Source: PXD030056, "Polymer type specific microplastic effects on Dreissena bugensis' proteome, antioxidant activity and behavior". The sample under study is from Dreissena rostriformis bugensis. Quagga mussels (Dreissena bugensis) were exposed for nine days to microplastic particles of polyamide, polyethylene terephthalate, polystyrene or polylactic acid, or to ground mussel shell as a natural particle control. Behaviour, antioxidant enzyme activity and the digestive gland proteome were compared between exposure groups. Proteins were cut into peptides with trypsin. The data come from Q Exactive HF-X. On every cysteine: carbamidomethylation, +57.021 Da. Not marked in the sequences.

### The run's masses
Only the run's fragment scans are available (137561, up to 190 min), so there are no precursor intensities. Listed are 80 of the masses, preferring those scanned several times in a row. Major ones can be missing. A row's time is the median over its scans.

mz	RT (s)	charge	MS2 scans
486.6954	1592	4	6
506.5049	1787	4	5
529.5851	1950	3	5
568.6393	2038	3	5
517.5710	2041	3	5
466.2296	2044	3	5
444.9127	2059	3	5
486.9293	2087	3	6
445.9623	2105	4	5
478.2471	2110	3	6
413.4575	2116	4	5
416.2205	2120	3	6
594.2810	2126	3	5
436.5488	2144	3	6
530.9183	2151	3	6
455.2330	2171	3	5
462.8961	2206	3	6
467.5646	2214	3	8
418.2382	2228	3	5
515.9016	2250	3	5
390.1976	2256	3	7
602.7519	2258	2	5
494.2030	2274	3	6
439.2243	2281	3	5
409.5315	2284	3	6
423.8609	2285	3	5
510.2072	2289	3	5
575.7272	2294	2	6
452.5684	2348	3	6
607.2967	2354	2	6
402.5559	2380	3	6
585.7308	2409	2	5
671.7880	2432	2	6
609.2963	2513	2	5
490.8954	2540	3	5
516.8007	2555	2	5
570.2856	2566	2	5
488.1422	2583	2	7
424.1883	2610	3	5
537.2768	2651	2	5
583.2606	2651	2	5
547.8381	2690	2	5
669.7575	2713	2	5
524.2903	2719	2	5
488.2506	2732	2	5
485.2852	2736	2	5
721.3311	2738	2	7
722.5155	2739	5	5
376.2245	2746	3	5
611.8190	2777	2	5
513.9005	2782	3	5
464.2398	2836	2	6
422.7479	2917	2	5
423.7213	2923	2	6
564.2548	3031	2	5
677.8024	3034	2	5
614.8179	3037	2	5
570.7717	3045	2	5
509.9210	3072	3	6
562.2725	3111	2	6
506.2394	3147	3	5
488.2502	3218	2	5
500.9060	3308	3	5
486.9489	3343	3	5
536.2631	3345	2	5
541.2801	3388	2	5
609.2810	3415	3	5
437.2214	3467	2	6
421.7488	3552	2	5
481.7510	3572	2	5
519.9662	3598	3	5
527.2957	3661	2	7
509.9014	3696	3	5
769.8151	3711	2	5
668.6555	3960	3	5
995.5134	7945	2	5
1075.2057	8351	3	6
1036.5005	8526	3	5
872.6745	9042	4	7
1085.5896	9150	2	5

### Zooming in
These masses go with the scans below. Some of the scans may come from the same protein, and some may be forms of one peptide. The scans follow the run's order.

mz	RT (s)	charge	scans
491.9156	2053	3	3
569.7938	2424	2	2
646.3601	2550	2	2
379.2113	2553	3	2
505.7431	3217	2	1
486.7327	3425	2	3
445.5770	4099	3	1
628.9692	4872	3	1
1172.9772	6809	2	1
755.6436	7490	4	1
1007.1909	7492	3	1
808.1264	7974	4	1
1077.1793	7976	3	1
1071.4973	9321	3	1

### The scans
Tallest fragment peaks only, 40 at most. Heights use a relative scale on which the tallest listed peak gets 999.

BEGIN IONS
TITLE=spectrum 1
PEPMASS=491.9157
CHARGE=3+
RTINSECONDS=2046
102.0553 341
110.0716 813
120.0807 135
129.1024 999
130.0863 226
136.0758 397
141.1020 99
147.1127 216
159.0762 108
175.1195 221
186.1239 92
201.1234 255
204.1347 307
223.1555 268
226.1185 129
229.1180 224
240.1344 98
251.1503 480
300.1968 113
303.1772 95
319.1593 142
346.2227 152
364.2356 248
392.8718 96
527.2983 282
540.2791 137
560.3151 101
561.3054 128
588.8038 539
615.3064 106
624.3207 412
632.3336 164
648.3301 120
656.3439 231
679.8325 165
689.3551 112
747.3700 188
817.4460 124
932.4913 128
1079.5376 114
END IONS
What each peak is: 102.06 (imm E) | 110.07 (imm H) | 129.10 (y1-H2O) | 130.09 (y1-NH3) | 136.08 (imm Y) | 147.11 (y1) | 186.12 (y2-H2O) | 204.13 (y2) | 223.16 (a2) | 251.15 (b2) | 319.16 (y3) | 346.22 (b3-H2O) | 364.24 (b3) | 527.30 (b4) | 561.31 (y5) | 615.31 (y6-NH3) | 632.33 (y6) | 656.34 (b5) | 747.37 (y7)
Peptide call: HLIYEADANKDGK
Posterior probability: 0.99
From: Reticulocalbin-3 (DPMN_033886, A0A9D4M4L9, Dreissena polymorpha)

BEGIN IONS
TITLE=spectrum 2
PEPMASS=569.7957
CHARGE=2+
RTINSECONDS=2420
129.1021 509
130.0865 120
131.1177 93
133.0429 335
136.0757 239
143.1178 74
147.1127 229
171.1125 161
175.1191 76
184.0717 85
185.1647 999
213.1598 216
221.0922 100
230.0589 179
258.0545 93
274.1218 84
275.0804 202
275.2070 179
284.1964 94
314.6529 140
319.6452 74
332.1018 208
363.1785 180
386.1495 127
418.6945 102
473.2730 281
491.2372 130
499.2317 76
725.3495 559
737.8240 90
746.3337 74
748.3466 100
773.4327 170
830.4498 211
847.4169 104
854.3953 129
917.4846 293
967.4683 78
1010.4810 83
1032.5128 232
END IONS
What each peak is: 133.04 (imm C(cam)) | 143.12 (a2) | 171.11 (b2) | 175.12 (y1) | 284.20 (b3) | 314.65 (y5++) | 363.18 (y6++) | 418.69 (y7-H2O++) | 491.24 (y4) | 725.35 (y6) | 854.40 (y7) | 967.47 (y8)
Peptide call: VAIEPHGVCR with an M+1 precursor
Posterior probability: 0.90
From: Sorbitol dehydrogenase (DPMN_051094, A0A9D4HMZ2, Dreissena polymorpha)
Looks chimeric with: VLCNGQDSGPCQLKK, charge 3, m/z 568.61; its peaks: 147.11 (y1) | 213.16 (b2) | 275.21 (y2) | 773.43 (y6) | 830.45 (y7) | 917.48 (y8) | 1032.51 (y9)

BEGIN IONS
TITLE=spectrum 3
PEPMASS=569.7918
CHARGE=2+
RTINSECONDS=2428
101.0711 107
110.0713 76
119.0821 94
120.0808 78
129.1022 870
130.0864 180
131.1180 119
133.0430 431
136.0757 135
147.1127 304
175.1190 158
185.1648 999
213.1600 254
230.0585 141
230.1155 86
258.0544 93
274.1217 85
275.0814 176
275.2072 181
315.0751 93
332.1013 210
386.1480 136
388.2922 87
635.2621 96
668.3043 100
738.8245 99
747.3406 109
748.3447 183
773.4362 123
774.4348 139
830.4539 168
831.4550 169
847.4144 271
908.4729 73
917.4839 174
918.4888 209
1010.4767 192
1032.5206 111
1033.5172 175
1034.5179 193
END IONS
What each peak is: 136.08 (imm Y) | 175.12 (y1) | 635.26 (y5) | 748.34 (y6) | 847.41 (y7) | 1010.48 (y8)
Peptide call: KYVLEDTDR
Posterior probability: 0.90
From: Reticulocalbin-3 (DPMN_033886, A0A9D4M4L9, Dreissena polymorpha)
Looks chimeric with: VLCNGQDSGPCQLKK, charge 3, m/z 568.61; its peaks: 147.11 (y1) | 213.16 (b2) | 275.21 (y2) | 388.29 (y3) | 773.44 (y6) | 830.45 (y7) | 917.48 (y8)

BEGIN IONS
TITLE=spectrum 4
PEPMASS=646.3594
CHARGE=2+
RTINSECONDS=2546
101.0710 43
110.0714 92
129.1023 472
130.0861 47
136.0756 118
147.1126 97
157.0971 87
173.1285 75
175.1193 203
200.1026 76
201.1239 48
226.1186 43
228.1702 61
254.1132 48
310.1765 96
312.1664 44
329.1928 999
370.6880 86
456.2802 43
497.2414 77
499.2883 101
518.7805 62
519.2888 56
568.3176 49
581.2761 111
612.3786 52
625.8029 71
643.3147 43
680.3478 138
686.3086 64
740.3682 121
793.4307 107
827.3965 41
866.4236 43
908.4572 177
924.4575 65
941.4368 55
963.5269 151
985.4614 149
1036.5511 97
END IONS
What each peak is: 110.07 (imm H) | 129.10 (a2) | 157.10 (b2) | 175.12 (y1) | 228.17 (a3) | 312.17 (y3-NH3) | 329.19 (y3) | 456.28 (int. VKDI) | 499.29 (b5) | 518.78 (y9++) | 568.32 (y10++) | 581.28 (y5) | 612.38 (b6) | 680.35 (y6) | 793.43 (y7) | 908.46 (y8) | 963.53 (b9) | 1036.55 (y9)
Peptide call: GVVKDIVHDPGR
Posterior probability: 0.99
From: Large ribosomal subunit protein uL2 (DPMN_139097, A0A9D4G8E8, Dreissena polymorpha)

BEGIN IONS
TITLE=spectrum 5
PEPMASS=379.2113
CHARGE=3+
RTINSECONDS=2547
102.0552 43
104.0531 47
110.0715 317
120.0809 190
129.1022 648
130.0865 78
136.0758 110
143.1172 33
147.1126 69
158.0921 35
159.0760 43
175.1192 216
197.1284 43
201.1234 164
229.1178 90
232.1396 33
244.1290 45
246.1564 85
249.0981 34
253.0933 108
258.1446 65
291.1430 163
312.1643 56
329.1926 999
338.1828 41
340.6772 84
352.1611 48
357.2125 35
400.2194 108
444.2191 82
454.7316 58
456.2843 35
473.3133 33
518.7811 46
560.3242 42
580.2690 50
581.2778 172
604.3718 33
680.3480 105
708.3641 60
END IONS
Against scan 4, this peptide measures about 156.09 Da lighter. The peaks in common include that scan's y1, y3, y5, y6 and y9++. Shifted by that mass: that scan's b6 to 456.28 (b4 here).
What each peak is: 110.07 (imm H) | 158.09 (y1-NH3) | 175.12 (y1) | 201.12 (int. DI-CO) | 229.12 (int. DI) | 232.14 (y2) | 244.13 (int. KD) | 253.09 (int. HD) | 291.14 (y5++) | 312.16 (y3-NH3) | 329.19 (y3) | 340.68 (y6++) | 352.16 (int. VHD) | 357.21 (int. KDI) | 444.22 (y4) | 454.73 (y8++) | 456.28 (b4) | 518.78 (y9++) | 581.28 (y5) | 680.35 (y6)
Peptide call: VKDIVHDPGR
Posterior probability: 0.99
From: Large ribosomal subunit protein uL2 (DPMN_139097, A0A9D4G8E8, Dreissena polymorpha)

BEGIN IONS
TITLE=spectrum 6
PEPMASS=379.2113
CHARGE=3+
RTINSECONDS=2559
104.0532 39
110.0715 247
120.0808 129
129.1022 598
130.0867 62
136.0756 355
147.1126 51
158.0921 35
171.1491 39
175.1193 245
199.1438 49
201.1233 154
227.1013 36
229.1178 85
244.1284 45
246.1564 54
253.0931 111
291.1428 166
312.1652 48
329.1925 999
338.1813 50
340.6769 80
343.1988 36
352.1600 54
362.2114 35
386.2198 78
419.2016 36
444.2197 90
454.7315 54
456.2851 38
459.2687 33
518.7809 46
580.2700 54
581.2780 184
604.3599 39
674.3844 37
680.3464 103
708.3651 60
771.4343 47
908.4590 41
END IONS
Same precursor as scan 5 and at about the same time. Shared peaks include scan 5's y3, y4, y5, y5++, y6, y6++, y8++ and y9++.
What each peak is: 110.07 (imm H) | 158.09 (y1-NH3) | 175.12 (y1) | 201.12 (int. DI-CO) | 229.12 (int. DI) | 244.13 (int. KD) | 253.09 (int. HD) | 291.14 (y5++) | 312.17 (y3-NH3) | 329.19 (y3) | 340.68 (y6++) | 343.20 (b3) | 352.16 (int. VHD) | 444.22 (y4) | 454.73 (y8++) | 456.29 (b4) | 518.78 (y9++) | 581.28 (y5) | 680.35 (y6) | 908.46 (y8)
Peptide call: VKDIVHDPGR
Posterior probability: 0.99
From: Large ribosomal subunit protein uL2 (DPMN_139097, A0A9D4G8E8, Dreissena polymorpha)

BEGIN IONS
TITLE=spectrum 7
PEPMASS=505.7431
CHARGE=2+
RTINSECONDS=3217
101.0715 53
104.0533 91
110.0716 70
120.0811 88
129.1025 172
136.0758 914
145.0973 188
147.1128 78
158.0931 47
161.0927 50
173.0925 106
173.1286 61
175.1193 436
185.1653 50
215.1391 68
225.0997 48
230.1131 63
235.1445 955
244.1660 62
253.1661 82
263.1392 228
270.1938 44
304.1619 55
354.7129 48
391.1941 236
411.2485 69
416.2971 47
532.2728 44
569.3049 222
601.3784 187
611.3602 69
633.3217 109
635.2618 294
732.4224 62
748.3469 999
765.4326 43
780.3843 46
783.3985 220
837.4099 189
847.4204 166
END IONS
Relative to scan 3, this peptide measures about 128.10 Da lighter. The peaks in common include scan 3's y1, y5, y6 and y7.
What each peak is: 136.08 (imm Y) | 158.09 (y1-NH3) | 175.12 (y1) | 235.14 (a2) | 263.14 (b2) | 391.19 (y3) | 635.26 (y5) | 748.35 (y6) | 847.42 (y7)
Peptide call: YVLEDTDR
Posterior probability: 0.99
From: Reticulocalbin-3 (DPMN_033886, A0A9D4M4L9, Dreissena polymorpha)
Looks chimeric with: IRPSDVDMGQIKR, charge 3, m/z 505.61; its peaks: 270.19 (b2) | 416.30 (y3) | 569.30 (b5) | 601.38 (y5) | 732.42 (y6) | 783.40 (b7)

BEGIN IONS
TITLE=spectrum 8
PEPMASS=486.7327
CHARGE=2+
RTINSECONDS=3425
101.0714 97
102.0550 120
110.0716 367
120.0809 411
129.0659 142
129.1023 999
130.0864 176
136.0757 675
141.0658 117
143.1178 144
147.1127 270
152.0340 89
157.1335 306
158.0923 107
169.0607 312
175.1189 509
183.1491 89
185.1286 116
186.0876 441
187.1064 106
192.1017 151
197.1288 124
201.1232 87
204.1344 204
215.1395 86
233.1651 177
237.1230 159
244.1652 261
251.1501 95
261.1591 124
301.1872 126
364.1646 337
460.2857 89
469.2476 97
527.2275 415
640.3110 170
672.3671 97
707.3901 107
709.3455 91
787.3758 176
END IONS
What each peak is: 101.07 (imm Q) | 120.08 (imm F) | 129.10 (y1-H2O) | 130.09 (y1-NH3) | 136.08 (imm Y) | 147.11 (y1) | 158.09 (a2) | 169.06 (b2-NH3) | 186.09 (b2) | 187.11 (y2-NH3) | 204.13 (y2) | 233.17 (int. FI-CO) | 261.16 (int. FI) | 364.16 (y3) | 527.23 (y4) | 640.31 (y5) | 787.38 (y6)
Peptide call: GQFIYCGK
Posterior probability: 0.99
From: Large ribosomal subunit protein uL2 (DPMN_139097, A0A9D4G8E8, Dreissena polymorpha)

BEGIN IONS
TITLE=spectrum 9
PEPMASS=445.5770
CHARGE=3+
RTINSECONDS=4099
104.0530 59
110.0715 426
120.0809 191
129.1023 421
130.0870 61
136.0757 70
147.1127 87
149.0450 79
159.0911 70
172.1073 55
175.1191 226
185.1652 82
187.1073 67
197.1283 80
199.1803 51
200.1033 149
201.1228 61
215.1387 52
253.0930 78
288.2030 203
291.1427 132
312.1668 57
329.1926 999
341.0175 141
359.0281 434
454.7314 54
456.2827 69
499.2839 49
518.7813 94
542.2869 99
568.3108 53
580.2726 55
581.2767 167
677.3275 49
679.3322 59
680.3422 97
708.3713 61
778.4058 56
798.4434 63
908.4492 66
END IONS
Against scan 4, the neutral mass is about 43.00 Da heavier. Shared peaks include scan 4's y1, y3, y5, y6, y8, y9++ and y10++. Shifted by that mass: scan 4's b2 to 200.10, b5 to 542.29.
What each peak is: 110.07 (imm H) | 172.11 (a2) | 175.12 (y1) | 200.10 (b2) | 253.09 (int. HD) | 291.14 (y5++) | 312.17 (y3-NH3) | 329.19 (y3) | 454.73 (y8++) | 456.28 (int. VKDI) | 518.78 (y9++) | 542.29 (b5) | 568.31 (y10++) | 581.28 (y5) | 680.34 (y6) | 908.45 (y8)
Peptide call: [+43.0058]-GVVKDIVHDPGR
Posterior probability: 0.80
Competing matches: something else 0.20
From: Large ribosomal subunit protein uL2 (DPMN_139097, A0A9D4G8E8, Dreissena polymorpha), if the peptide is right

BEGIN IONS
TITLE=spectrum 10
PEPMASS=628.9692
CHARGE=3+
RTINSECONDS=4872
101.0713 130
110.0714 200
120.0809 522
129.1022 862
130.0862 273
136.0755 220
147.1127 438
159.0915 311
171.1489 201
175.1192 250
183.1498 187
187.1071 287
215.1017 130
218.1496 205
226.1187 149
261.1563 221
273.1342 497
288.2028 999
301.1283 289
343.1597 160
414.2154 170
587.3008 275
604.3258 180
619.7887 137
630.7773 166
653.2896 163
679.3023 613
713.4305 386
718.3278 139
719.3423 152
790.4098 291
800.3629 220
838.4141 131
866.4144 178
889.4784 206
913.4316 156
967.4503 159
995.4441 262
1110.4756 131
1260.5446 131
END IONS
What each peak is: 110.07 (imm H) | 129.10 (y1-H2O) | 130.09 (y1-NH3) | 136.08 (imm Y) | 147.11 (y1) | 159.09 (imm W) | 218.15 (y2) | 273.13 (a2) | 301.13 (b2) | 414.22 (b3) | 630.78 (y11++) | 679.30 (y12++) | 1260.54 (y11)
Peptide call: NWIIPPNYDHSEAEAK with an M+1 precursor
Posterior probability: 0.90
From: Reticulocalbin-3 (DPMN_033886, A0A9D4M4L9, Dreissena polymorpha)

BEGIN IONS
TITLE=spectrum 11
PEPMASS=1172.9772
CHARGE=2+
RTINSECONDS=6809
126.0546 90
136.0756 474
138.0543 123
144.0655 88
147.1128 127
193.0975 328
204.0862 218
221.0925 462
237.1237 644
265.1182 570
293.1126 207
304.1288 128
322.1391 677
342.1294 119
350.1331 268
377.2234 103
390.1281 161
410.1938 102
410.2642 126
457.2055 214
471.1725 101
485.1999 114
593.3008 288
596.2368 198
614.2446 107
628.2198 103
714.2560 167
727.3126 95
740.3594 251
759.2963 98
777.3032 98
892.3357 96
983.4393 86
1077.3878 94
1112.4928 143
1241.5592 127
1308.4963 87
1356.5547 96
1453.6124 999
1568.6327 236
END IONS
What each peak is: 136.08 (imm Y) | 147.11 (y1) | 193.10 (int. YG-CO) | 221.09 (int. YG) | 237.12 (a2) | 265.12 (b2) | 293.11 (int. YE) | 304.13 (b3-H2O) | 322.14 (b3) | 342.13 (int. PDE) | 350.13 (int. GYE) | 457.21 (a4) | 471.17 (int. PDEE) | 485.20 (b4) | 593.30 (y5) | 596.24 (b5-H2O) | 614.24 (b5) | 714.26 (int. PDEEQD) | 727.31 (y12++) | 740.36 (y6) | 759.30 (b6-H2O) | 777.30 (b6) | 892.34 (b7) | 983.44 (y8) | 1112.49 (y9) | 1241.56 (y10) | 1356.55 (y11) | 1453.61 (y12) | 1568.63 (y13)
Peptide call: TYGYEYDPDEEQDFAEM[+15.9949]VK
Posterior probability: 0.99
From: Reticulocalbin-3 (DPMN_033886, A0A9D4M4L9, Dreissena polymorpha)

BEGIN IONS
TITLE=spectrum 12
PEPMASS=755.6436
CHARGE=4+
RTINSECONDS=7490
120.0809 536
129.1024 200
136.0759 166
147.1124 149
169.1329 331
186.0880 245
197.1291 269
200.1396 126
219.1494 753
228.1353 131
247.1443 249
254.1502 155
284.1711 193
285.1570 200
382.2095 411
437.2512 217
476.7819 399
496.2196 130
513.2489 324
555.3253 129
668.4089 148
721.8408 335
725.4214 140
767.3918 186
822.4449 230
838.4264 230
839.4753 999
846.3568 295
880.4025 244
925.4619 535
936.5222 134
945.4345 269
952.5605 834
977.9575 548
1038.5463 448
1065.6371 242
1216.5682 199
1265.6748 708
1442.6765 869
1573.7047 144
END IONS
What each peak is: 129.10 (y1-H2O) | 147.11 (y1) | 169.13 (int. PV-CO) | 186.09 (int. AN) | 197.13 (int. PV) | 200.14 (b2) | 228.14 (int. NL) | 254.15 (int. PVG) | 284.17 (y2) | 285.16 (int. IGN) | 382.21 (int. PVGQ) | 476.78 (b9++) | 513.25 (int. PVGQM) | 555.33 (b5) | 668.41 (b6) | 721.84 (y12++) | 725.42 (b7) | 822.44 (b8-NH3) | 839.48 (b8) | 846.36 (y6) | 945.43 (y7) | 952.56 (b9) | 977.96 (y17++) | 1065.64 (b10) | 1216.57 (y10) | 1442.68 (y12) | 1573.70 (y13)
Peptide call: KANLQIGNILPVGQMPEGTIVCCLEHK
Posterior probability: 0.98
From: Large ribosomal subunit protein uL2 (DPMN_139097, A0A9D4G8E8, Dreissena polymorpha)

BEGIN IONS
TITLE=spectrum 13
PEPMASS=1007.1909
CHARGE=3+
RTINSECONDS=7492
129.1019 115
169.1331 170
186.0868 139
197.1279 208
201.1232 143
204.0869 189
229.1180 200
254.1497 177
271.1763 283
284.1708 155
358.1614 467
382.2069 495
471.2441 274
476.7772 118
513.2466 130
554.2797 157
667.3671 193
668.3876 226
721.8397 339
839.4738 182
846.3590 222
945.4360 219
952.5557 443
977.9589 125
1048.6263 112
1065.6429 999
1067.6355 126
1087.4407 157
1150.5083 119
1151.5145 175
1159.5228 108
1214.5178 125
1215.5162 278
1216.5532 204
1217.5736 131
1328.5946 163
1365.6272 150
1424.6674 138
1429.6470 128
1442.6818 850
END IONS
Same neutral mass as scan 12, at another charge and at about the same time. Recurring here: scan 12's b9++, b10, y2, y6, y7, y12, y12++ and y17++.
What each peak is: 129.10 (y1-H2O) | 169.13 (int. PV-CO) | 186.09 (int. AN) | 197.13 (int. PV) | 254.15 (int. PVG) | 284.17 (y2) | 382.21 (int. PVGQ) | 476.78 (b9++) | 513.25 (int. PVGQM) | 721.84 (y12++) | 839.47 (b8) | 846.36 (y6) | 945.44 (y7) | 952.56 (b9) | 977.96 (y17++) | 1048.63 (b10-NH3) | 1065.64 (b10) | 1328.59 (y11-NH3) | 1424.67 (y12-H2O) | 1442.68 (y12)
Peptide call: KANLQIGNILPVGQMPEGTIVCCLEHK
Posterior probability: 0.90
From: Large ribosomal subunit protein uL2 (DPMN_139097, A0A9D4G8E8, Dreissena polymorpha)

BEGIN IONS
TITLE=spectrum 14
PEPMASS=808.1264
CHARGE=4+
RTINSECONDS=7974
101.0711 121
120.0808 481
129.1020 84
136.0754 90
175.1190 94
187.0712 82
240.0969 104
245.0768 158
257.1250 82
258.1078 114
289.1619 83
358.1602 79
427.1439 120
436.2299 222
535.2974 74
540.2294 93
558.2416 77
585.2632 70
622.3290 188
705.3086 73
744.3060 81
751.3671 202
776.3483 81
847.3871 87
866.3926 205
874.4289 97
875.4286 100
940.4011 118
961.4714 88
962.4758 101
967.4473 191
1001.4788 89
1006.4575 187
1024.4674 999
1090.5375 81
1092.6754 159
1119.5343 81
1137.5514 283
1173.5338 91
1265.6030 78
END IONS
What each peak is: 101.07 (a1) | 120.08 (imm F) | 136.08 (imm Y) | 240.10 (b2-H2O) | 258.11 (b2) | 940.40 (y17++) | 1001.48 (y8) | 1173.53 (y10)
Peptide call: QEILDKYDVFVGSQATDFGDALNRHDEF
Posterior probability: 0.60
Competing matches: something else 0.40
From: Reticulocalbin-3 (DPMN_033886, A0A9D4M4L9, Dreissena polymorpha), if the peptide is right

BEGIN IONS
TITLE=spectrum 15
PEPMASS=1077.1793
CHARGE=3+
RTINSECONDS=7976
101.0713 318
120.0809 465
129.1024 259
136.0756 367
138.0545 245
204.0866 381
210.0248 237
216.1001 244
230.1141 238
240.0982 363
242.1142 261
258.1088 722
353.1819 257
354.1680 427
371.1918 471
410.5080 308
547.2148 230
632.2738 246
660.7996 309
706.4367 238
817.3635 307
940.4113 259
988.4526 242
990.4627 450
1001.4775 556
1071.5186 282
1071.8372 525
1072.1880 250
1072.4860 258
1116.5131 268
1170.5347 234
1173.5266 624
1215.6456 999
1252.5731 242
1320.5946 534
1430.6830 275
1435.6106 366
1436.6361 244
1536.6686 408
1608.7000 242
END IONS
What each peak is: 101.07 (a1) | 120.08 (imm F) | 136.08 (imm Y) | 230.11 (a2) | 240.10 (b2-H2O) | 258.11 (b2) | 353.18 (b3-H2O) | 354.17 (b3-NH3) | 371.19 (b3) | 547.21 (y4) | 660.80 (y11++) | 817.36 (y6) | 940.41 (y17++) | 988.45 (b8-NH3) | 1001.48 (y8) | 1116.51 (y9) | 1170.53 (y21++) | 1173.53 (y10) | 1320.59 (y11) | 1435.61 (y12) | 1536.67 (y13)
Peptide call: QEILDKYDVFVGSQATDFGDALNRHDEF
Posterior probability: 0.90
From: Reticulocalbin-3 (DPMN_033886, A0A9D4M4L9, Dreissena polymorpha)

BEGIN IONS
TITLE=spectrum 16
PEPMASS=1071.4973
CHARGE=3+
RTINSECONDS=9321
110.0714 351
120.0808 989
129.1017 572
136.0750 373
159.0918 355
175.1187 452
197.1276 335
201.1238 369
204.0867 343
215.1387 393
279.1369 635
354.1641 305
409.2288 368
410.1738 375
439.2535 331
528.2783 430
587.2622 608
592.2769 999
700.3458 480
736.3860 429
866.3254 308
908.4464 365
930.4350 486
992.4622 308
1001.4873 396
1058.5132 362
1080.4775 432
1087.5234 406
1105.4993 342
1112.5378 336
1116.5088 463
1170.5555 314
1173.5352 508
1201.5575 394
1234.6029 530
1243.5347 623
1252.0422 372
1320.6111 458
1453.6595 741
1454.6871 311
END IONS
Against scan 15, the neutral mass is about 17.05 Da lighter. The peaks in common include scan 15's y8, y9, y10 and y11.
What each peak is: 110.07 (imm H) | 120.08 (imm F) | 136.08 (imm Y) | 354.16 (b3) | 587.26 (y10++) | 930.44 (y7) | 1001.49 (y8) | 1087.52 (b9) | 1116.51 (y9) | 1173.54 (y10) | 1234.60 (b10) | 1243.53 (y22-NH3++) | 1252.04 (y22++) | 1320.61 (y11)
Peptide call: [-17.0265]-QEILDKYDVFVGSQATDFGDALNRHDEF
Posterior probability: 0.90
From: Reticulocalbin-3 (DPMN_033886, A0A9D4M4L9, Dreissena polymorpha)

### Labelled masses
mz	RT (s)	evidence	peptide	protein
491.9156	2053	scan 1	HLIYEADANKDGK	Reticulocalbin-3 (A0A9D4M4L9)
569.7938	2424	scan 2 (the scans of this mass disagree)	VAIEPHGVCR with an M+1 precursor	Sorbitol dehydrogenase (A0A9D4HMZ2)
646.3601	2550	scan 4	GVVKDIVHDPGR	Large ribosomal subunit protein uL2 (A0A9D4G8E8)
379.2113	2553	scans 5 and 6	VKDIVHDPGR	Large ribosomal subunit protein uL2 (A0A9D4G8E8)
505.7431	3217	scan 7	YVLEDTDR	Reticulocalbin-3 (A0A9D4M4L9)
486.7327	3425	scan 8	GQFIYCGK	Large ribosomal subunit protein uL2 (A0A9D4G8E8)
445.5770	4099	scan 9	[+43.0058]-GVVKDIVHDPGR (uncertain)	Large ribosomal subunit protein uL2 (A0A9D4G8E8), if the peptide is right
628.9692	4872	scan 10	NWIIPPNYDHSEAEAK with an M+1 precursor	Reticulocalbin-3 (A0A9D4M4L9)
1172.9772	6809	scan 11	TYGYEYDPDEEQDFAEM[+15.9949]VK	Reticulocalbin-3 (A0A9D4M4L9)
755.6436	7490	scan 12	KANLQIGNILPVGQMPEGTIVCCLEHK	Large ribosomal subunit protein uL2 (A0A9D4G8E8)
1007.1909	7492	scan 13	KANLQIGNILPVGQMPEGTIVCCLEHK	Large ribosomal subunit protein uL2 (A0A9D4G8E8)
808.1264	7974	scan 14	QEILDKYDVFVGSQATDFGDALNRHDEF (uncertain)	Reticulocalbin-3 (A0A9D4M4L9), if the peptide is right
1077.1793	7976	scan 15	QEILDKYDVFVGSQATDFGDALNRHDEF	Reticulocalbin-3 (A0A9D4M4L9)
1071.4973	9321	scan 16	[-17.0265]-QEILDKYDVFVGSQATDFGDALNRHDEF	Reticulocalbin-3 (A0A9D4M4L9)

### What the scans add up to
- Scans 1, 3, 7, 10, 11, 15 and 16: 6 peptides of Reticulocalbin-3 (DPMN_033886, A0A9D4M4L9, Dreissena polymorpha). These scans cover residues 106-114, 135-153, 254-282 and 286-313 of its 313 residues. Scan 14 may belong here too.
- Scans 4, 5, 6, 8, 12 and 13: 4 peptides of Large ribosomal subunit protein uL2 (DPMN_139097, A0A9D4G8E8, Dreissena polymorpha). These scans cover residues 43-54 and 85-119 of its 259 residues. Scan 9 may belong here too.